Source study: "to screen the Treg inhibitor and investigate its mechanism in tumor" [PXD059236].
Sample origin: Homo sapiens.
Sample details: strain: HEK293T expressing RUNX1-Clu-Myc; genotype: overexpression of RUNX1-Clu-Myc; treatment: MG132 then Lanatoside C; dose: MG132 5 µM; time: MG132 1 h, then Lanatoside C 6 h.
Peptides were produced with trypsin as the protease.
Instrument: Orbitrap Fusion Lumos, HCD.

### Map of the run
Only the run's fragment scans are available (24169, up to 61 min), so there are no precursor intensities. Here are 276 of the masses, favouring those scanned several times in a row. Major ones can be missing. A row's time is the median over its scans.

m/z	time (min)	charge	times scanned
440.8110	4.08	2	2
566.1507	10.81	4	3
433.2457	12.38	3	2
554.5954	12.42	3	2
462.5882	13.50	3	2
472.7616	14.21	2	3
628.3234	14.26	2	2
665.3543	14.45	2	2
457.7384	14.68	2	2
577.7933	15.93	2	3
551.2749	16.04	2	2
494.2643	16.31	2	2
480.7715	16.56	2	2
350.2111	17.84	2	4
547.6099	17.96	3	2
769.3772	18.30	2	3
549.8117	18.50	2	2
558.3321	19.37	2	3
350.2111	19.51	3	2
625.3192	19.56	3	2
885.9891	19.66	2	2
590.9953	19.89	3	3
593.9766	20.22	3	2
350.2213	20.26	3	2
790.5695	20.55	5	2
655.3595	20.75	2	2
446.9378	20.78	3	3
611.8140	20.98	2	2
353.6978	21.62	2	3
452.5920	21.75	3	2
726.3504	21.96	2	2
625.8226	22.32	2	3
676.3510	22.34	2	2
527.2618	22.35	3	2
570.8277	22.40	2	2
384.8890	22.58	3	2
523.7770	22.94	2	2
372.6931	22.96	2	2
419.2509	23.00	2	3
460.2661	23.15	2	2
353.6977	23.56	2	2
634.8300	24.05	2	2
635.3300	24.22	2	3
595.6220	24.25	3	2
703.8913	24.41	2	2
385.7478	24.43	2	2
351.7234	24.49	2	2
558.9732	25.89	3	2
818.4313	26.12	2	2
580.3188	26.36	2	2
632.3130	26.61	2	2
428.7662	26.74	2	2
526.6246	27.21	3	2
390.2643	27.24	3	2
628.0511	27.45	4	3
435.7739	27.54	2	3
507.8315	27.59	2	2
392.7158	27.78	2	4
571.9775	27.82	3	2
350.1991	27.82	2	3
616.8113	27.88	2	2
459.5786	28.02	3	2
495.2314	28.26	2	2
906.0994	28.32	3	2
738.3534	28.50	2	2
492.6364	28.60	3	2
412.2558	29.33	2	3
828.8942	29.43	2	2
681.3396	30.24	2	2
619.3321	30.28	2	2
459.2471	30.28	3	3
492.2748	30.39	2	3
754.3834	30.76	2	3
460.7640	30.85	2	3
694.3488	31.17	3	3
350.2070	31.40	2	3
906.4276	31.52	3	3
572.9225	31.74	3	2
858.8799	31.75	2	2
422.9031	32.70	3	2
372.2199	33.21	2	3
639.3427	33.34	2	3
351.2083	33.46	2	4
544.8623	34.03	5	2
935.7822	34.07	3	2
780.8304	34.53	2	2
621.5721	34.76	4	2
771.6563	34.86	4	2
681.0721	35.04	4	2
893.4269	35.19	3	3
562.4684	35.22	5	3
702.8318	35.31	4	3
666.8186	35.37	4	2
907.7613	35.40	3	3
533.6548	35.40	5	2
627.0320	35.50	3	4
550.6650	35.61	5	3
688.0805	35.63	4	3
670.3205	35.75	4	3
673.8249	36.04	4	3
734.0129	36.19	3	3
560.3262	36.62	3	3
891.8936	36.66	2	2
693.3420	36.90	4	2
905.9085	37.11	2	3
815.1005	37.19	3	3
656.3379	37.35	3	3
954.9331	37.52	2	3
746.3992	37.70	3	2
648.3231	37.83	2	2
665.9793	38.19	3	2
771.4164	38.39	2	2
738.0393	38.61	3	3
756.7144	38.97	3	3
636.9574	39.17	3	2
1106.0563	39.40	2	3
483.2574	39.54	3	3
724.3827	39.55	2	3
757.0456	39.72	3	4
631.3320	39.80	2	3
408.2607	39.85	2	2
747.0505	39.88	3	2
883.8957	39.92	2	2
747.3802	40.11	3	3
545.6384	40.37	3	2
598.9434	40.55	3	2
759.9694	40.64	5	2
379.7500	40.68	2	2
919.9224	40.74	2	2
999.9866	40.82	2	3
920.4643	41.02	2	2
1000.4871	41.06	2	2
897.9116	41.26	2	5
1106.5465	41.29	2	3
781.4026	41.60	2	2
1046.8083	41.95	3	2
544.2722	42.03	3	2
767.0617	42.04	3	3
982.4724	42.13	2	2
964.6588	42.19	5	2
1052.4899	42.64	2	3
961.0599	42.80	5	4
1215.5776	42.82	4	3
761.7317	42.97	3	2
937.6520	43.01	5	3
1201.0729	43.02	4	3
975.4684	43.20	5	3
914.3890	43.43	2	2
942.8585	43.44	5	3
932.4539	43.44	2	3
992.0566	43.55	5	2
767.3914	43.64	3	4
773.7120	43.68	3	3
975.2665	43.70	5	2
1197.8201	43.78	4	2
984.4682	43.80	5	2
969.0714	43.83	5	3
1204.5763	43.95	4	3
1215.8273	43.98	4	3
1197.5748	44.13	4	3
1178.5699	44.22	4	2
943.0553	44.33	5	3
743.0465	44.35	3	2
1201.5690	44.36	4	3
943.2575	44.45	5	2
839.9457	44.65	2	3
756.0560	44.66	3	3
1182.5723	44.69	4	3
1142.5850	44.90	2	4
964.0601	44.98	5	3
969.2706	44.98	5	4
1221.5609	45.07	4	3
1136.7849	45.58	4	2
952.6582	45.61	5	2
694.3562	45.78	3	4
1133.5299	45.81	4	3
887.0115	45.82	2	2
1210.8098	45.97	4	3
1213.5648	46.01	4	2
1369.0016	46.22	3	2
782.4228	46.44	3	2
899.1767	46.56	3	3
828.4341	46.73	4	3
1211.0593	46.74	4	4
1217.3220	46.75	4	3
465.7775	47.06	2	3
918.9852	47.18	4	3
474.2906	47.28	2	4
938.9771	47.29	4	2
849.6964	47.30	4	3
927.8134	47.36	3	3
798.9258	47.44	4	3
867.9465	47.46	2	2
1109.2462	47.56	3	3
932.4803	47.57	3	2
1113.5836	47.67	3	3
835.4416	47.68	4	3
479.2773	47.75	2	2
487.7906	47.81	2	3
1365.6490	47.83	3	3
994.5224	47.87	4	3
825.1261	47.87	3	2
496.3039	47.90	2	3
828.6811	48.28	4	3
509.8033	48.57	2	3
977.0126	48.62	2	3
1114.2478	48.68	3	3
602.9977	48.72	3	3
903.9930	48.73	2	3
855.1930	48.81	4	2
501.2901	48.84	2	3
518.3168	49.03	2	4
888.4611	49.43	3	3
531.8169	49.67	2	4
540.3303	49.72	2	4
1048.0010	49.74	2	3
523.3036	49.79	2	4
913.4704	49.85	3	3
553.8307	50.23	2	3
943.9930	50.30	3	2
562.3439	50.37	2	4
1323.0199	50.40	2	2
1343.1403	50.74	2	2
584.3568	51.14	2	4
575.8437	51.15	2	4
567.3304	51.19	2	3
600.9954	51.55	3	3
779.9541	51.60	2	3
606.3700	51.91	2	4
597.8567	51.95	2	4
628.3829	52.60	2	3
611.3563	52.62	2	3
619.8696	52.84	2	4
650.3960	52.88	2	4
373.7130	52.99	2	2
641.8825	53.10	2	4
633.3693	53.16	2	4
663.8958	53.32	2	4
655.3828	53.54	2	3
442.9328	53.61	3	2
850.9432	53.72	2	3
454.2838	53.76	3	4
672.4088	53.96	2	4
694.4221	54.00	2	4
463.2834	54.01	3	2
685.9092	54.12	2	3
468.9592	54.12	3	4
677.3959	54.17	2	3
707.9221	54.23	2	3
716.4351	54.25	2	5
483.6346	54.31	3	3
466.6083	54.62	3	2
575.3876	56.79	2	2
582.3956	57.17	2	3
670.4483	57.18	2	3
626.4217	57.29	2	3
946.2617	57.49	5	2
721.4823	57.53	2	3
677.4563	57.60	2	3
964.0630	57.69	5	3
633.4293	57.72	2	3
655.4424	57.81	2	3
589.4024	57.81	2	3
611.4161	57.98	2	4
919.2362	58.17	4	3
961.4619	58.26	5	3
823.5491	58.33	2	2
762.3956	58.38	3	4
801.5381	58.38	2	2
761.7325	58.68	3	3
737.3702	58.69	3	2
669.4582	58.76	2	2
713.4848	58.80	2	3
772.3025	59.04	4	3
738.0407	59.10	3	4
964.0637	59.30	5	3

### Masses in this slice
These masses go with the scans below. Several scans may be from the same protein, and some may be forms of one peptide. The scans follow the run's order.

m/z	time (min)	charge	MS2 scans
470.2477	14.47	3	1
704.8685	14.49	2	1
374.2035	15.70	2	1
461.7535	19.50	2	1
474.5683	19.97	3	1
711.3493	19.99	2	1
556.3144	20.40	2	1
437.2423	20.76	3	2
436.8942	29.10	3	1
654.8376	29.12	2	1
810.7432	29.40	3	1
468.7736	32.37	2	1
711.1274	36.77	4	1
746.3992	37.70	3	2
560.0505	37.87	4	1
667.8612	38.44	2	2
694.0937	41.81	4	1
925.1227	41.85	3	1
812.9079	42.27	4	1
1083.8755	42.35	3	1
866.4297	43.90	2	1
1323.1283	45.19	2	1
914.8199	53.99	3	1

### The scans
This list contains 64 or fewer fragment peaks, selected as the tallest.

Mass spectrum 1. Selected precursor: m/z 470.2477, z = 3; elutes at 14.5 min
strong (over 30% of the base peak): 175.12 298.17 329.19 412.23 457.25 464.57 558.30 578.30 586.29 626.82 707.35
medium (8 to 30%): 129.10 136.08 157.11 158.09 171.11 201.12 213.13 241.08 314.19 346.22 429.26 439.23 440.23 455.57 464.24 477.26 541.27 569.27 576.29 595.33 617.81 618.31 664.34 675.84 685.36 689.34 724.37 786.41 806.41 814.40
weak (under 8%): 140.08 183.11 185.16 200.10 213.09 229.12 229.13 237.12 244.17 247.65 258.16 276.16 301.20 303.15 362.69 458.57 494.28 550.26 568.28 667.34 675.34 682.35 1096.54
Top hit: RTAQEVETYRR
Probability: 0.99
Protein: Probable ATP-dependent RNA helicase DDX5 (DDX5, P17844)
Labelled peaks: 136.08 immonium Y; 157.11 y1-18; 158.09 y1-17; 175.12 y1; 200.10 int. AQ; 201.12 int. EV-28; 229.12 int. EV; 229.13 b4^2; 247.65 y3^2; 258.16 b2; 298.17 y4^2; 301.20 a3; 314.19 y2-17; 329.19 b3; 362.69 y5^2; 412.23 y6^2; 429.26 a4; 440.23 b4-17; 457.25 b4; 464.24 precursor-18^3; 464.57 precursor-17^3; 477.26 y3-17; 494.28 y3; 550.26 int. ETYR; 558.30 a5; 569.27 b5-17; 576.29 y9^2; 578.30 y4-17; 586.29 b5; 595.33 y4; 617.81 b10^2; 618.31 y10-17^2; 626.82 y10^2; 685.36 b6; 707.35 y5-17; 724.37 y5; 786.41 a7; 806.41 y6-17; 814.40 b7

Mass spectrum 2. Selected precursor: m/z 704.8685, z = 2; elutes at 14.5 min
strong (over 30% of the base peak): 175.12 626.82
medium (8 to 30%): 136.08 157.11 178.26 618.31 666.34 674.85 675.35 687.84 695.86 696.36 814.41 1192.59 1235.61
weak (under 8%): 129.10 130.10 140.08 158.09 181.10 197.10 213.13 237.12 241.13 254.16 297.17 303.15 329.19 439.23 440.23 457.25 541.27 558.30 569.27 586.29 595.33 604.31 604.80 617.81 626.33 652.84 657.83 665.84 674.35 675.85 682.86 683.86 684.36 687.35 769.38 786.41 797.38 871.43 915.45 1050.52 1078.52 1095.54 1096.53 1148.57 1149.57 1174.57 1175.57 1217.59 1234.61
Same neutral mass as scan 1, in a different charge state and at about the same time. Recurring here: that scan's b3, b4, b5, b7, b10^2, y1, y4 and y10^2.
Top hit: RTAQEVETYRR
Probability: 0.99
Protein: Probable ATP-dependent RNA helicase DDX5 (DDX5, P17844)
Labelled peaks: 136.08 immonium Y; 157.11 y1-18; 158.09 y1-17; 175.12 y1; 241.13 b2-17; 329.19 b3; 440.23 b4-17; 457.25 b4; 558.30 a5; 569.27 b5-17; 586.29 b5; 595.33 y4; 617.81 b10^2; 618.31 y10-17^2; 626.82 y10^2; 695.86 precursor-18^2; 696.36 precursor-17^2; 786.41 a7; 797.38 b7-17; 814.41 b7; 915.45 b8; 1050.52 a9; 1078.52 b9; 1217.59 b10-17; 1234.61 b10; 1235.61 b10 13C

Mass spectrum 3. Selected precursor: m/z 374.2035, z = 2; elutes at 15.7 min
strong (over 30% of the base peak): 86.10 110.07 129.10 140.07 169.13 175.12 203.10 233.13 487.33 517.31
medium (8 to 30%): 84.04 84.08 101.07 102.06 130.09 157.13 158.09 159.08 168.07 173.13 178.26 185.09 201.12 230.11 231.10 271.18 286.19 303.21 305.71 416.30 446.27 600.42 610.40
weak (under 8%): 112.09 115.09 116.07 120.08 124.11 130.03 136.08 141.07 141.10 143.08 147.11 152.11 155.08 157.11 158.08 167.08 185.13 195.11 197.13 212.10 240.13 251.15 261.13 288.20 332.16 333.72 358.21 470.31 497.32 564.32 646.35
Top hit: TEAASLR
Probability: 0.98
Protein: Ribosomal RNA-processing protein 7 homolog A (RRP7A, Q9Y3A4) (or a close relative)
Labelled peaks: 84.04 immonium E-18; 86.10 immonium L/I; 102.06 immonium E; 112.09 immonium R-17; 157.11 y1-18; 158.09 y1-17; 175.12 y1; 203.10 a2; 212.10 int. AAS-18; 230.11 int. AAS; 231.10 b2; 271.18 y2-17; 288.20 y2; 358.21 y3-17; 446.27 y4; 517.31 y5; 646.35 y6

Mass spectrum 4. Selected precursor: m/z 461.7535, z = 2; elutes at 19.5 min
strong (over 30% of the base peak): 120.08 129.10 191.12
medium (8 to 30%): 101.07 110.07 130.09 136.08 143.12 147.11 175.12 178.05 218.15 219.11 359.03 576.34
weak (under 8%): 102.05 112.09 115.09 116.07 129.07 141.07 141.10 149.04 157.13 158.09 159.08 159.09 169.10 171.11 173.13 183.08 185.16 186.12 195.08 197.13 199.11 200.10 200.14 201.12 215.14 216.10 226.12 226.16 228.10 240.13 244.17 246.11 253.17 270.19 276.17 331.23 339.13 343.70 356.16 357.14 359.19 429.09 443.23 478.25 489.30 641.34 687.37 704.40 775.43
Top hit: FAQSSALAK
Probability: 0.99
Protein: Zinc finger protein 771 (ZNF771, Q7L3S4)
Labelled peaks: 101.07 immonium Q; 120.08 immonium F; 129.10 y1-18; 130.09 y1-17; 141.07 int. SA-18; 147.11 y1; 159.08 int. SA; 191.12 a2; 200.10 int. AQ; 200.14 y2-18; 201.12 y2-17; 216.10 int. QS; 218.15 y2; 219.11 b2; 228.10 int. SSA-18; 246.11 int. SSA; 331.23 y3; 343.70 y7-18^2; 359.19 int. SSAL; 489.30 y5; 576.34 y6; 687.37 y7-17; 704.40 y7; 775.43 y8

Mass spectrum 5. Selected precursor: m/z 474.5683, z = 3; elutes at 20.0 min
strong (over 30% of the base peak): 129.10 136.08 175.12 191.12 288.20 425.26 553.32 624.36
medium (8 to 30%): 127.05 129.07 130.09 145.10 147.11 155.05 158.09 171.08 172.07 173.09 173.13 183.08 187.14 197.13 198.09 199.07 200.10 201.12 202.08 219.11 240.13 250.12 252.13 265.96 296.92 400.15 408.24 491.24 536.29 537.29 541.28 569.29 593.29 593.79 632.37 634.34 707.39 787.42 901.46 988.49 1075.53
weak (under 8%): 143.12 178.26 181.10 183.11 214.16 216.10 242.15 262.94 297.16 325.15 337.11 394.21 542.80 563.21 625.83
Top hit: FAQSSNYAQHLR
Probability: 0.99
Protein: Zinc finger protein 771 (ZNF771, Q7L3S4)
Labelled peaks: 136.08 immonium Y; 158.09 y1-17; 175.12 y1; 191.12 a2; 198.09 int. QS-18; 200.10 int. AQ; 202.08 int. SN; 216.10 int. QS; 219.11 b2; 288.20 y2; 394.21 y6^2; 408.24 y3-17; 425.26 y3; 536.29 y4-17; 553.32 y4; 593.29 y10-18^2; 593.79 y10-17^2; 624.36 y5; 787.42 y6; 901.46 y7; 988.49 y8; 1075.53 y9

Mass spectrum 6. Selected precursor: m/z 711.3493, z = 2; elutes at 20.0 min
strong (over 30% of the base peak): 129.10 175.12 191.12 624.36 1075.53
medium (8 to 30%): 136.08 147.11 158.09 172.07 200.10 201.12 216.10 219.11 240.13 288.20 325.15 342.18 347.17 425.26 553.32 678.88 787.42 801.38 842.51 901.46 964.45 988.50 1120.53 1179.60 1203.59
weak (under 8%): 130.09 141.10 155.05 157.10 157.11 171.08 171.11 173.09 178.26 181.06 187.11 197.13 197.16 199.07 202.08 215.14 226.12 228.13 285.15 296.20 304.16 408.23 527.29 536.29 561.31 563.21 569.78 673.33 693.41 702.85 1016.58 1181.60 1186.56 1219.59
The same neutral mass as scan 5, in a different charge state and at about the same time. Shared peaks include that scan's y2, y3, y4, y5, y6, y7, y8 and y9.
Top hit: FAQSSNYAQHLR
Probability: 0.99
Protein: Zinc finger protein 771 (ZNF771, Q7L3S4)
Labelled peaks: 136.08 immonium Y; 157.11 y1-18; 158.09 y1-17; 175.12 y1; 191.12 a2; 200.10 int. AQ; 202.08 int. SN; 216.10 int. QS; 219.11 b2; 288.20 y2; 347.17 b3; 408.23 y3-17; 425.26 y3; 536.29 y4-17; 553.32 y4; 624.36 y5; 787.42 y6; 901.46 y7; 988.50 y8; 1075.53 y9; 1186.56 y10-17; 1203.59 y10

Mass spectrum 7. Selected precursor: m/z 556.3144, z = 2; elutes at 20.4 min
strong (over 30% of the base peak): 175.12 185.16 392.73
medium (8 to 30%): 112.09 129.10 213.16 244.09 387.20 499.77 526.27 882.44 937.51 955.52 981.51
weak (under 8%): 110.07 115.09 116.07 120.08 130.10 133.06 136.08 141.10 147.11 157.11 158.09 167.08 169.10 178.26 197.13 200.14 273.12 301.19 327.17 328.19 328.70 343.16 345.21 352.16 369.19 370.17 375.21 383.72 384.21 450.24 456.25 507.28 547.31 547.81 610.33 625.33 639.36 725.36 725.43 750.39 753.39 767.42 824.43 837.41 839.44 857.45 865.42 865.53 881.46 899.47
Top hit: IVDQIRPDR
Probability: 0.99
Protein: Probable ATP-dependent RNA helicase DDX5 (DDX5, P17844) (or a close relative)
Labelled peaks: 112.09 immonium R-17; 157.11 y1-18; 158.09 y1-17; 175.12 y1; 185.16 a2; 213.16 b2; 244.09 int. DQ; 273.12 y2-17; 328.19 b3; 328.70 y5^2; 343.16 int. VDQ; 369.19 y3-18; 370.17 y3-17; 383.72 y6-18^2; 384.21 y6-17^2; 387.20 y3; 392.73 y6^2; 450.24 y7^2; 456.25 b4; 499.77 y8^2; 526.27 y4-17; 547.31 precursor-18^2; 547.81 precursor-17^2; 639.36 y5-17; 725.43 b6; 767.42 y6-17; 881.46 y7-18; 882.44 y7-17; 899.47 y7; 937.51 b8; 981.51 y8-17

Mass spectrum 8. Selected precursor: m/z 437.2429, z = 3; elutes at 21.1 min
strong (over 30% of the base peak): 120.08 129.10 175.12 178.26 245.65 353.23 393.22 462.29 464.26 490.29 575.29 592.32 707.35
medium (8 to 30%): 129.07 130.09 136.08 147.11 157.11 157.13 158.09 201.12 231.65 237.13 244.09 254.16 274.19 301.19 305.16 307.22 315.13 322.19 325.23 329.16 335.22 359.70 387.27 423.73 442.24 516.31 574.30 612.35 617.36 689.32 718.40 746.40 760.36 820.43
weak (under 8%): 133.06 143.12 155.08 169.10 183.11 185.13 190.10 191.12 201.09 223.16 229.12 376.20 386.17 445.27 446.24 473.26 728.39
Top hit: RPVHLDQAAFR
Probability: 0.99
Protein: 5'-3' exoribonuclease 2 (XRN2, Q9H0D6)
Labelled peaks: 120.08 immonium F; 157.11 y1-18; 158.09 y1-17; 175.12 y1; 201.12 int. LD-28; 229.12 int. LD; 237.13 b2-17; 244.09 int. DQ; 245.65 b4^2; 254.16 b2; 305.16 y2-17; 315.13 int. DQA; 322.19 y2; 325.23 a3; 335.22 b3-18; 353.23 b3; 359.70 b6^2; 376.20 y3-17; 386.17 int. DQAA; 393.22 y3; 423.73 b7^2; 462.29 a4; 464.26 y4; 473.26 b4-17; 490.29 b4; 575.29 y5-17; 592.32 y5; 707.35 y6; 718.40 b6; 820.43 y7

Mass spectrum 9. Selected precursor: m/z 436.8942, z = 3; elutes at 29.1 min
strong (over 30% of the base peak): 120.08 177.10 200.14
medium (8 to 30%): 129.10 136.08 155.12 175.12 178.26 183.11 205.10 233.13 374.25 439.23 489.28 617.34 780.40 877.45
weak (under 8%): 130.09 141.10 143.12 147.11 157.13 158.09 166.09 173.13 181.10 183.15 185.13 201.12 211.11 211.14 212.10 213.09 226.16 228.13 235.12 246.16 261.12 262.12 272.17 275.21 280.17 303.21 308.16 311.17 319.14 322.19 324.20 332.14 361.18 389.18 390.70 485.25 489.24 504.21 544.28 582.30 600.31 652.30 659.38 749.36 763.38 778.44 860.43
Top hit: GFNLPYQDARK
Probability: 0.99
Protein: ATP-binding cassette sub-family F member 1 (ABCF1, Q8NE71)
Labelled peaks: 120.08 immonium F; 129.10 y1-18; 130.09 y1-17; 136.08 immonium Y; 147.11 y1; 177.10 a2; 183.15 int. LP-28; 200.14 int. NL-28; 205.10 b2; 211.14 int. LP; 228.13 int. NL; 233.13 int. PY-28; 261.12 int. PY; 262.12 int. FN; 303.21 y2; 319.14 b3; 374.25 y3; 389.18 int. PYQ; 390.70 y6^2; 439.23 y7^2; 489.28 y4; 504.21 int. PYQD; 544.28 y9-17^2; 600.31 y5-17; 617.34 y5; 763.38 y6-17; 780.40 y6; 860.43 y7-17; 877.45 y7

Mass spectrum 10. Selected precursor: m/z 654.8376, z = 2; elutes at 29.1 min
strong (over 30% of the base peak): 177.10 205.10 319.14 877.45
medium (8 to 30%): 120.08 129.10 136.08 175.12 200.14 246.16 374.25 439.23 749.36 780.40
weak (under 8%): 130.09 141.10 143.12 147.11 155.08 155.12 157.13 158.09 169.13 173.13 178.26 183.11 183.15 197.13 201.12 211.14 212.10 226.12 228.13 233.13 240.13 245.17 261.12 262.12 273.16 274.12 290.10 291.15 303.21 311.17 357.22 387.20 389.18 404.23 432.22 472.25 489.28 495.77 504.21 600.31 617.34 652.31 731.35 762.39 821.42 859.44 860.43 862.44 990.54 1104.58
Same neutral mass as scan 9, at another charge and at about the same time. The peaks in common include that scan's y1, y2, y3, y4, y5, y6, y7 and y7^2.
Top hit: GFNLPYQDARK
Probability: 0.99
Protein: ATP-binding cassette sub-family F member 1 (ABCF1, Q8NE71)
Labelled peaks: 120.08 immonium F; 129.10 y1-18; 130.09 y1-17; 136.08 immonium Y; 147.11 y1; 177.10 a2; 183.15 int. LP-28; 200.14 int. NL-28; 205.10 b2; 211.14 int. LP; 228.13 int. NL; 233.13 int. PY-28; 261.12 int. PY; 262.12 int. FN; 291.15 a3; 303.21 y2; 319.14 b3; 357.22 y3-17; 374.25 y3; 389.18 int. PYQ; 404.23 a4; 432.22 b4; 439.23 y7^2; 472.25 y4-17; 489.28 y4; 495.77 y8^2; 504.21 int. PYQD; 600.31 y5-17; 617.34 y5; 731.35 int. PYQDAR; 762.39 y6-18; 780.40 y6; 859.44 y7-18; 860.43 y7-17; 877.45 y7; 990.54 y8; 1104.58 y9

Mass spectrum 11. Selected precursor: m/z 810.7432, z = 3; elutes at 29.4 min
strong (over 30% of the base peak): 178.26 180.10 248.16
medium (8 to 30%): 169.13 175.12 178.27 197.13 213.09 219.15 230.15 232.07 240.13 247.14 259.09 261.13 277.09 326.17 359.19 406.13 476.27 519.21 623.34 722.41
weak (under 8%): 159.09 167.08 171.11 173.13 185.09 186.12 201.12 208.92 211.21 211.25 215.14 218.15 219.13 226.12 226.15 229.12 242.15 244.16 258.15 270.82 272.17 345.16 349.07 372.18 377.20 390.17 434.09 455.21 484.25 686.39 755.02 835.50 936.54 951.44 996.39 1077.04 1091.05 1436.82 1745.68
Top hit: LM[+15.9949]EEIM[+15.9949]SEKENKTIVFVETK
Probability: 0.99
Protein: Probable ATP-dependent RNA helicase DDX5 (DDX5, P17844)
Labelled peaks: 180.10 y3-18^2; 197.13 b2-64; 230.15 y2-18; 248.16 y2; 261.13 b2; 326.17 b3-64; 359.19 y3-18; 372.18 int. EEI; 377.20 y3; 390.17 b3; 406.13 int. M[+15.9949]EE; 455.21 b4-64; 476.27 y4; 519.21 b4; 623.34 y5; 722.41 y6; 835.50 y7; 936.54 y8; 1077.04 y18-17^2

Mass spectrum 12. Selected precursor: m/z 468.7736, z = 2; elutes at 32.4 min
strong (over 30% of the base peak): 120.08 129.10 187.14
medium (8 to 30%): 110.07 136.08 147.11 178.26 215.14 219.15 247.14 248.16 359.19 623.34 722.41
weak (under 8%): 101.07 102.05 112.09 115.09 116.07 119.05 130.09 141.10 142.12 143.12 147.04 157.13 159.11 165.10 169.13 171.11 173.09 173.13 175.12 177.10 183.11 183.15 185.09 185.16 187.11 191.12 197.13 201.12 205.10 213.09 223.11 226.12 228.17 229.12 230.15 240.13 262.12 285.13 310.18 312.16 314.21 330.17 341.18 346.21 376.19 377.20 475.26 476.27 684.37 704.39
Top hit: TIVFVETK
Probability: 0.50
Alternative assignments: TLVFVETK (0.50)
Mass alone cannot separate the I and L versions.
Protein: Probable ATP-dependent RNA helicase DDX5 (DDX5, P17844) (or a close relative)
Labelled peaks, taking the likeliest candidate: 102.05 immonium E; 120.08 immonium F; 129.10 y1-18; 130.09 y1-17; 147.11 y1; 187.14 a2; 197.13 b2-18; 201.12 int. VE-28; 215.14 b2; 219.15 int. VF-28; 229.12 int. VE; 230.15 y2-18; 247.14 int. VF; 248.16 y2; 312.16 int. VET-18; 314.21 b3; 330.17 int. VET; 346.21 int. VFV; 359.19 y3-18; 376.19 int. FVE; 377.20 y3; 475.26 int. VFVE; 476.27 y4; 623.34 y5; 704.39 y6-18; 722.41 y6

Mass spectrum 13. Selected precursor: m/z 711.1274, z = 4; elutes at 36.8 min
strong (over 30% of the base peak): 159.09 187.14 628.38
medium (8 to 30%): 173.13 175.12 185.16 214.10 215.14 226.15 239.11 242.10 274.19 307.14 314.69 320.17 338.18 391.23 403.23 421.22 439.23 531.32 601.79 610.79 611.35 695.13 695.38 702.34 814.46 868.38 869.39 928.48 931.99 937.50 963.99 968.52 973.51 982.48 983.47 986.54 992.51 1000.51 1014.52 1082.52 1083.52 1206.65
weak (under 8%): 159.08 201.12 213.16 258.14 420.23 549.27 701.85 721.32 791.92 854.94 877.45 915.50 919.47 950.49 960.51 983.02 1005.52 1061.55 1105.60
Relative to scan 7, the neutral mass is about 1729.87 Da heavier. Shared peaks include scan 7's b2, b8 and y1.
Top hit: IVDQIRPDRQTLM[+15.9949]WSATWPKEVR
Probability: 0.99
Protein: Probable ATP-dependent RNA helicase DDX5 (DDX5, P17844) (or a close relative)
Labelled peaks: 159.08 int. SA; 159.09 immonium W; 175.12 y1; 185.16 a2; 187.14 int. TL-28; 213.16 b2; 215.14 int. TL; 226.15 int. PK; 258.14 int. KE; 274.19 y2; 314.69 y5^2; 403.23 y3; 531.32 y4; 628.38 y5; 695.13 precursor-64^4; 695.38 precursor-64^4 13C; 791.92 b13^2; 814.46 y6; 915.50 y7; 919.47 b15-18^2; 928.48 b15^2; 937.50 b8; 963.99 b16^2; 968.52 y8-18; 986.54 y8; 1005.52 b17-18^2; 1014.52 b17^2
Likely also present: SLHTLFGDELC[+57.0215]K (2+, m/z 710.35): 201.12 b2; 307.14 y2; 338.18 b3; 420.23 y3; 439.23 b4; 549.27 y4; 721.32 y6; 868.38 y7; 1082.52 y9

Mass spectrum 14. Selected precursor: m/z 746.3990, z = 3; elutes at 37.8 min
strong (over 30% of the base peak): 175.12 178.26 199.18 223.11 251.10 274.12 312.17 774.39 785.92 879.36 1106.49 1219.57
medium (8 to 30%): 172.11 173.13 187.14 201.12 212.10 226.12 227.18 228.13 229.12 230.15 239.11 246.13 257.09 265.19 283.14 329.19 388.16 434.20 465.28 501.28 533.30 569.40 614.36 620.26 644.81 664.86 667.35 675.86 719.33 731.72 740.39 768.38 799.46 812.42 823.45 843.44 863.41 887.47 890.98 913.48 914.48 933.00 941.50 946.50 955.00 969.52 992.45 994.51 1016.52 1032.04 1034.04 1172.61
Top hit: GPQIRDLERGVEIC[+57.0215]IATPGR
Probability: 0.99
Protein: Probable ATP-dependent RNA helicase DDX5 (DDX5, P17844) (or a close relative)
Labelled peaks: 175.12 y1; 283.14 b3; 312.17 y3-17; 329.19 y3; 501.28 y5; 533.30 b9^2; 614.36 y6; 664.86 y12^2; 667.35 b6; 675.86 b12^2; 740.39 precursor-18^3; 774.39 y7; 785.92 y14^2; 812.42 b14^2; 843.44 y15^2; 887.47 y8; 946.50 b17-17^2; 955.00 b17^2; 969.52 y17-17^2; 1016.52 y9; 1032.04 b19^2; 1172.61 y11

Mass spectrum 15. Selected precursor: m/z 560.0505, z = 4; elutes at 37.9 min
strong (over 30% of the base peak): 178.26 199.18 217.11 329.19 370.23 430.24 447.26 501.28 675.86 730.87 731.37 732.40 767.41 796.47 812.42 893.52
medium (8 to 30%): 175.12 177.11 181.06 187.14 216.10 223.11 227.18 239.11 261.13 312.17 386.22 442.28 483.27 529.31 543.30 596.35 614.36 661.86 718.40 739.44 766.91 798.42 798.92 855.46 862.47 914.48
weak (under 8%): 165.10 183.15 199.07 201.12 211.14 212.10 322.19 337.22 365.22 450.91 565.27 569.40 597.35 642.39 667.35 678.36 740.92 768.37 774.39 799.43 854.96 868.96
Same neutral mass as scan 14, in a different charge state and at about the same time. Shared peaks include scan 14's b6, b12^2, b14^2, y1, y3, y5, y6 and y7.
Top hit: GPQIRDLERGVEIC[+57.0215]IATPGR
Probability: 0.90
Protein: Probable ATP-dependent RNA helicase DDX5 (DDX5, P17844) (or a close relative)
Labelled peaks: 165.10 y3^2; 175.12 y1; 312.17 y3-17; 329.19 y3; 430.24 y4; 450.91 b12^3; 483.27 y5-18; 501.28 y5; 596.35 y6-18; 614.36 y6; 667.35 b6; 675.86 b12^2; 732.40 b13^2; 774.39 y7; 812.42 b14^2; 868.96 b15^2

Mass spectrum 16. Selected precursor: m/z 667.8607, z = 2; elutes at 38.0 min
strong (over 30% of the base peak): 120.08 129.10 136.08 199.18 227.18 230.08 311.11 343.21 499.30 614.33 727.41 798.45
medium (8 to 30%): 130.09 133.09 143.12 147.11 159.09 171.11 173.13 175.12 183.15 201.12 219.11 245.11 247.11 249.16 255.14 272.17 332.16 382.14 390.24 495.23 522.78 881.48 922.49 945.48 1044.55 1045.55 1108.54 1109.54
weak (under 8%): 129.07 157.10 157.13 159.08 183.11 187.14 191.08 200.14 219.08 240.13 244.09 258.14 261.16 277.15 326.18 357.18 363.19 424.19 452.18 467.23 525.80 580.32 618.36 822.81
Top hit: LLYM[+15.9949]AIDGVAPR
Probability: 0.99
Protein: 5'-3' exoribonuclease 2 (XRN2, Q9H0D6)
Labelled peaks: 129.10 int. GV-28; 136.08 immonium Y; 143.12 int. VA-28; 157.10 int. GV; 171.11 int. VA; 175.12 y1; 191.08 int. M[+15.9949]A-28; 199.18 a2; 219.08 int. M[+15.9949]A; 227.18 b2; 249.16 int. LY-28; 255.14 y2-17; 272.17 y2; 277.15 int. LY; 311.11 int. YM[+15.9949]; 326.18 y3-17; 332.16 int. M[+15.9949]AI; 343.21 y3; 357.18 int. AIDG; 382.14 int. YM[+15.9949]A; 390.24 b3; 424.19 int. LYM[+15.9949]; 495.23 int. LYM[+15.9949]A; 499.30 y5; 614.33 y6; 727.41 y7; 798.45 y8; 881.48 y9-64; 945.48 y9; 1044.55 y10-64; 1045.55 y10-64 13C; 1108.54 y10; 1109.54 y10 13C

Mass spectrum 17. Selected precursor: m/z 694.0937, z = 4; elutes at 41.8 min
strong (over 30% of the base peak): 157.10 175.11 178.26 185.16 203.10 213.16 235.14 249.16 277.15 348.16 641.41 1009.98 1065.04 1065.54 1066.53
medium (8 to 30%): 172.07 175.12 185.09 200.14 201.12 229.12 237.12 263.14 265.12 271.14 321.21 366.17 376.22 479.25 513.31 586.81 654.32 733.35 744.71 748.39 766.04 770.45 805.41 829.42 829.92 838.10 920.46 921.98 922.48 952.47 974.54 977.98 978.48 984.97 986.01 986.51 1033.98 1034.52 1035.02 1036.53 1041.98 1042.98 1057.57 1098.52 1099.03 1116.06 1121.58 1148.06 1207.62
Top hit: TTYLVLDEADRM[+15.9949]LDM[+15.9949]GFEPQIRK
Probability: 0.90
Protein: Probable ATP-dependent RNA helicase DDX5 (DDX5, P17844)
Labelled peaks: 175.11 a2; 185.09 b2-18; 200.14 y3-17^2; 203.10 b2; 321.21 y5^2; 348.16 b3-18; 366.17 b3; 376.22 int. YLV; 479.25 b4; 641.41 y5; 770.45 y6; 974.54 y8; 1009.98 y17-64^2; 1041.98 y17^2; 1057.57 y9-64; 1066.53 y18-64^2; 1098.52 y18^2; 1099.03 y18^2 13C; 1116.06 y19-64^2; 1121.58 y9; 1148.06 y19^2

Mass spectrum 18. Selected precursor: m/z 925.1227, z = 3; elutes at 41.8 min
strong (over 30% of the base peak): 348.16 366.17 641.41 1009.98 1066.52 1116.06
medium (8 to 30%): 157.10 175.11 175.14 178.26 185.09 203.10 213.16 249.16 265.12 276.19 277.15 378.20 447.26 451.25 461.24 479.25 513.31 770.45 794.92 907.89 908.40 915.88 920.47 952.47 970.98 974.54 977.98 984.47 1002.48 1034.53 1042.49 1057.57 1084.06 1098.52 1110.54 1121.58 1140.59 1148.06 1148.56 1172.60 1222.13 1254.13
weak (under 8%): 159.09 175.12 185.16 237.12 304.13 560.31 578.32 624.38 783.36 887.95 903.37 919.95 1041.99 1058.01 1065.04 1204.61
Same neutral mass as scan 17, in a different charge state and at about the same time. Shared peaks include scan 17's b4, y5, y6, y8, y9, y17^2, y18^2 and y19^2.
Top hit: TTYLVLDEADRM[+15.9949]LDM[+15.9949]GFEPQIRK
Probability: 0.99
Protein: Probable ATP-dependent RNA helicase DDX5 (DDX5, P17844)
Labelled peaks: 175.11 a2; 185.09 b2-18; 185.16 int. LV-28; 203.10 b2; 213.16 int. LV; 237.12 int. TY-28; 249.16 int. YL-28; 265.12 int. TY; 277.15 int. YL; 348.16 b3-18; 366.17 b3; 378.20 int. TYL; 451.25 a4; 461.24 b4-18; 479.25 b4; 560.31 b5-18; 578.32 b5; 624.38 y5-17; 641.41 y5; 770.45 y6; 887.95 y15-64^2; 919.95 y15^2; 952.47 y16-64^2; 974.54 y8; 984.47 y16^2; 1009.98 y17-64^2; 1041.99 y17^2; 1042.49 y17^2 13C; 1057.57 y9-64; 1066.52 y18-64^2; 1098.52 y18^2; 1116.06 y19-64^2; 1121.58 y9; 1148.06 y19^2; 1148.56 y19^2 13C; 1172.60 y10-64; 1204.61 y20^2

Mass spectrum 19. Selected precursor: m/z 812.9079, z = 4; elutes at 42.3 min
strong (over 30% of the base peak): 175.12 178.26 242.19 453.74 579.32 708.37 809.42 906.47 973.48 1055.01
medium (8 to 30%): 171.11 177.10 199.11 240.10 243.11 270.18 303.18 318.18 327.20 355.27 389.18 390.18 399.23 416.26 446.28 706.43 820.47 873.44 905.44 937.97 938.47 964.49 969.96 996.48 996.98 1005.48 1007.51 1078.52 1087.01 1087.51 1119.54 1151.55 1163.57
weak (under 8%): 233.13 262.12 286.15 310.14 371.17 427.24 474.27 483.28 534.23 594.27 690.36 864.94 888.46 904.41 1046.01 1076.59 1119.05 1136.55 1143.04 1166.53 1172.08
Top hit: LKIGFFNQQYAEQLRM[+15.9949]EETPTEYLQR
Probability: 0.99
Protein: ATP-binding cassette sub-family F member 1 (ABCF1, Q8NE71)
Labelled peaks: 171.11 int. IG; 175.12 y1; 199.11 int. TP; 242.19 b2; 243.11 int. NQ; 262.12 int. FN; 286.15 y2-17; 303.18 y2; 318.18 int. IGF; 355.27 b3; 371.17 int. NQQ; 390.18 int. FNQ; 399.23 y3-17; 416.26 y3; 446.28 int. KIGF; 453.74 y7^2; 534.23 int. NQQY; 579.32 y4; 690.36 y5-18; 706.43 b6; 708.37 y5; 809.42 y6; 820.47 b7; 873.44 y14-64^2; 888.46 y7-18; 905.44 y14^2; 906.47 y7; 937.97 y15-64^2; 938.47 y15-64^2 13C; 969.96 y15^2; 973.48 y16-64^2; 996.48 y16-18^2; 996.98 y16-17^2; 1005.48 y16^2; 1007.51 y8; 1055.01 y17-64^2; 1076.59 b9; 1087.01 y17^2; 1087.51 y17^2 13C; 1136.55 y9; 1163.57 b19-17^2; 1172.08 b19^2

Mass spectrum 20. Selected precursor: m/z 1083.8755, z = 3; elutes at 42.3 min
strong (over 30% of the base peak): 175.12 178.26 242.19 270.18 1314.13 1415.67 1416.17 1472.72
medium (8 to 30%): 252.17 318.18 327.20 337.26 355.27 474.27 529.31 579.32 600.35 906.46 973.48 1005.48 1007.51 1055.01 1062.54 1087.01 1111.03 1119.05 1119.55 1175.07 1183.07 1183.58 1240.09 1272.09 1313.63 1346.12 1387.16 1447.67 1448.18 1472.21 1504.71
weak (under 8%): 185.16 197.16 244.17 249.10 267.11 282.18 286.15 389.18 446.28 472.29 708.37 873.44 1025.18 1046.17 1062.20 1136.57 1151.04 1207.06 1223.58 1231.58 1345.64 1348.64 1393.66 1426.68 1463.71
Top hit: LKIGFFNQQYAEQLRM[+15.9949]EETPTEYLQR selected as M+1
Probability: 0.95
Protein: ATP-binding cassette sub-family F member 1 (ABCF1, Q8NE71)
Labelled peaks: 175.12 y1; 242.19 b2; 286.15 y2-17; 318.18 int. IGF; 337.26 b3-18; 355.27 b3; 446.28 int. KIGF; 579.32 y4; 708.37 y5; 906.46 y7; 973.48 y16-64^2; 1005.48 y16^2; 1007.51 y8; 1055.01 y17-64^2; 1062.20 precursor-64^3; 1062.54 precursor-64^3 13C; 1087.01 y17^2; 1119.05 y18-64^2; 1119.55 y9-17; 1136.57 y9; 1151.04 y18^2; 1240.09 y20-64^2; 1272.09 y20^2; 1313.63 y21-64^2; 1314.13 y21-64^2 13C; 1345.64 y21^2; 1348.64 y11-64; 1415.67 y23-64^2; 1416.17 y23-64^2 13C; 1447.67 y23^2; 1448.18 y23^2 13C

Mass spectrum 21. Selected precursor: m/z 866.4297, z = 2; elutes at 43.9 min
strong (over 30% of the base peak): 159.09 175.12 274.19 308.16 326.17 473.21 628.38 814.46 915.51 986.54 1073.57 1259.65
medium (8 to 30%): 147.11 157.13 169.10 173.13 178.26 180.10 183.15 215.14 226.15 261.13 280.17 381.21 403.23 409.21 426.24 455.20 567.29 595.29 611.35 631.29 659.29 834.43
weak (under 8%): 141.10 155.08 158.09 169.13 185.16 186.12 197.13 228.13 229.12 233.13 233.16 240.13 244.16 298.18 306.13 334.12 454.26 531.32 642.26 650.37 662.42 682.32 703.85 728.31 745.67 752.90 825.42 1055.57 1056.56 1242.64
Against scan 13, this peptide measures about 1109.64 Da lighter. Shared peaks include that scan's y1, y2, y3, y4, y5, y6, y7 and y8.
Top hit: [-17.0265]-QTLM[+15.9949]WSATWPKEVR
Probability: 0.99
Protein: Probable ATP-dependent RNA helicase DDX5 (DDX5, P17844) (or a close relative)
Labelled peaks: 158.09 y1-17; 159.09 immonium W; 175.12 y1; 197.13 int. TL-18; 215.14 int. TL; 226.15 int. PK; 229.12 int. EV; 261.13 int. LM[+15.9949]; 274.19 y2; 298.18 a3; 306.13 int. M[+15.9949]W-28; 308.16 b3-18; 326.17 b3; 334.12 int. M[+15.9949]W; 403.23 y3; 409.21 b4-64; 454.26 int. PKEV; 455.20 b4-18; 473.21 b4; 531.32 y4; 595.29 b5-64; 611.35 y5-17; 628.38 y5; 631.29 a5; 642.26 b5-17; 659.29 b5; 682.32 b6-64; 703.85 y11^2; 728.31 b6-18; 814.46 y6; 834.43 precursor-64^2; 915.51 y7; 986.54 y8; 1055.57 y9-18; 1056.56 y9-17; 1073.57 y9; 1242.64 y10-17; 1259.65 y10

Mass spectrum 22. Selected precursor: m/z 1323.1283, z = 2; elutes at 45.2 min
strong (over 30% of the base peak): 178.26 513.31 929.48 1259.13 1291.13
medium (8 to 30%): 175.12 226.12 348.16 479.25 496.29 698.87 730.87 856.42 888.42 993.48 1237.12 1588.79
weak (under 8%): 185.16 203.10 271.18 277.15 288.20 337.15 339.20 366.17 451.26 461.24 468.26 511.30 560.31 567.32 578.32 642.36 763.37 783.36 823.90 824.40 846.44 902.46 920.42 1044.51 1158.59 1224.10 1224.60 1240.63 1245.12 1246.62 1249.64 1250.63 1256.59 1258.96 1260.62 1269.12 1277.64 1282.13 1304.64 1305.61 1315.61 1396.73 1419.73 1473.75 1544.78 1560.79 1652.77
Relative to scan 17, the neutral mass is about 128.10 Da lighter. The peaks in common include scan 17's b2, b3 and b4. Moved by the same mass: scan 17's y5 to 513.31 (y4 here), y6 to 642.36 (y5 here), y8 to 846.44 (y7 here), y9 to 993.48 (y8 here).
Top hit: TTYLVLDEADRM[+15.9949]LDM[+15.9949]GFEPQIR
Probability: 0.99
Protein: Probable ATP-dependent RNA helicase DDX5 (DDX5, P17844)
Labelled peaks: 175.12 y1; 203.10 b2; 271.18 y2-17; 288.20 y2; 339.20 int. PQI; 348.16 b3-18; 366.17 b3; 451.26 a4; 461.24 b4-18; 479.25 b4; 496.29 y4-17; 513.31 y4; 560.31 b5-18; 578.32 b5; 642.36 y5; 846.44 y7; 888.42 y15-64^2; 920.42 y15^2; 929.48 y8-64; 993.48 y8; 1044.51 y9-64; 1249.64 a11; 1277.64 b11; 1291.13 precursor-64^2; 1473.75 b13-64; 1588.79 b14-64; 1652.77 b14

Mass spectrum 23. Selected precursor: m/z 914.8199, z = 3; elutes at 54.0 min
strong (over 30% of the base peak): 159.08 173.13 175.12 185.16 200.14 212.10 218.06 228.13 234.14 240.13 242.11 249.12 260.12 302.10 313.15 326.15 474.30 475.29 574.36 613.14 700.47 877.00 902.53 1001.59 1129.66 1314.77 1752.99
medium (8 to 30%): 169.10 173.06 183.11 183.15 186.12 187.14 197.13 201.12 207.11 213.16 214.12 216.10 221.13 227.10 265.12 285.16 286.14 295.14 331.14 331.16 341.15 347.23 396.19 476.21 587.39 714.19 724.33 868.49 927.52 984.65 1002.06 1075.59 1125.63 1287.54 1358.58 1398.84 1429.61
Top hit: TGTAYTFFTPNNIK[+57.0215]QVSDLISVLR
Probability: 0.90
Protein: Probable ATP-dependent RNA helicase DDX5 (DDX5, P17844)
Labelled peaks: 159.08 b2; 173.13 int. IS-28; 175.12 y1; 183.11 int. IS-18; 185.16 int. VL-28; 200.14 int. NI-28; 201.12 int. IS; 212.10 int. PN; 213.16 int. VL; 221.13 int. TF-28; 228.13 int. NI; 242.11 b3-18; 249.12 int. TF; 260.12 b3; 265.12 int. YT; 295.14 int. FF; 313.15 b4-18; 326.15 int. PNN; 331.16 b4; 396.19 int. TFF; 474.30 y4; 476.21 b5-18; 587.39 y5; 700.47 y6; 724.33 b7-18; 868.49 y15-17^2; 877.00 y15^2; 902.53 y8; 927.52 y16^2; 1001.59 y9; 1129.66 y10; 1314.77 y11; 1752.99 y15

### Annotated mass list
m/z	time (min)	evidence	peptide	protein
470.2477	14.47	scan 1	RTAQEVETYRR	DDX5
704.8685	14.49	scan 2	RTAQEVETYRR	DDX5
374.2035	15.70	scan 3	TEAASLR	RRP7A (or a close relative)
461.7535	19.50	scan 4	FAQSSALAK	ZNF771
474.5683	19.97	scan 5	FAQSSNYAQHLR	ZNF771
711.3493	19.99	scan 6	FAQSSNYAQHLR	ZNF771
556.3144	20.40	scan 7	IVDQIRPDR	DDX5 (or a close relative)
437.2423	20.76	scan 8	RPVHLDQAAFR	XRN2
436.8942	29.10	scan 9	GFNLPYQDARK	ABCF1
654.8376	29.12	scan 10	GFNLPYQDARK	ABCF1
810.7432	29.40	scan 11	LM[+15.9949]EEIM[+15.9949]SEKENKTIVFVETK	DDX5
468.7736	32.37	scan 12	TIVFVETK (I or L uncertain)	DDX5 (or a close relative)
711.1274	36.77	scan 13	IVDQIRPDRQTLM[+15.9949]WSATWPKEVR	DDX5 (or a close relative)
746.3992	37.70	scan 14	GPQIRDLERGVEIC[+57.0215]IATPGR	DDX5 (or a close relative)
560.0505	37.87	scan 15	GPQIRDLERGVEIC[+57.0215]IATPGR	DDX5 (or a close relative)
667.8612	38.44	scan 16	LLYM[+15.9949]AIDGVAPR	XRN2
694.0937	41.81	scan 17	TTYLVLDEADRM[+15.9949]LDM[+15.9949]GFEPQIRK	DDX5
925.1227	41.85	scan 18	TTYLVLDEADRM[+15.9949]LDM[+15.9949]GFEPQIRK	DDX5
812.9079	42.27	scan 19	LKIGFFNQQYAEQLRM[+15.9949]EETPTEYLQR	ABCF1
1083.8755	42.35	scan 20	LKIGFFNQQYAEQLRM[+15.9949]EETPTEYLQR selected as M+1	ABCF1
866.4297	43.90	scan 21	[-17.0265]-QTLM[+15.9949]WSATWPKEVR	DDX5 (or a close relative)
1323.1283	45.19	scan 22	TTYLVLDEADRM[+15.9949]LDM[+15.9949]GFEPQIR	DDX5
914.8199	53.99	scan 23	TGTAYTFFTPNNIK[+57.0215]QVSDLISVLR	DDX5

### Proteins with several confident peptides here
- Scans 1, 2, 7, 11, 12, 13, 14, 15, 17, 18, 21, 22 and 23: 10 peptides of Probable ATP-dependent RNA helicase DDX5 (DDX5, P17844). These scans cover residues 68-78, 208-227, 242-287, 332-351 and 438-461 of its 614 residues. 5 of the peptides could also come from a close relative.
- Scans 4, 5 and 6: 2 peptides of Zinc finger protein 771 (ZNF771, Q7L3S4). These scans cover residues 156-167 and 212-220 of its 317 residues.
- Scans 8 and 16: 2 peptides of 5'-3' exoribonuclease 2 (XRN2, Q9H0D6). These scans cover residues 97-108 and 806-816 of its 950 residues.
- Scans 9, 10, 19 and 20: 2 peptides of ATP-binding cassette sub-family F member 1 (ABCF1, Q8NE71). These scans cover residues 688-724 of its 845 residues.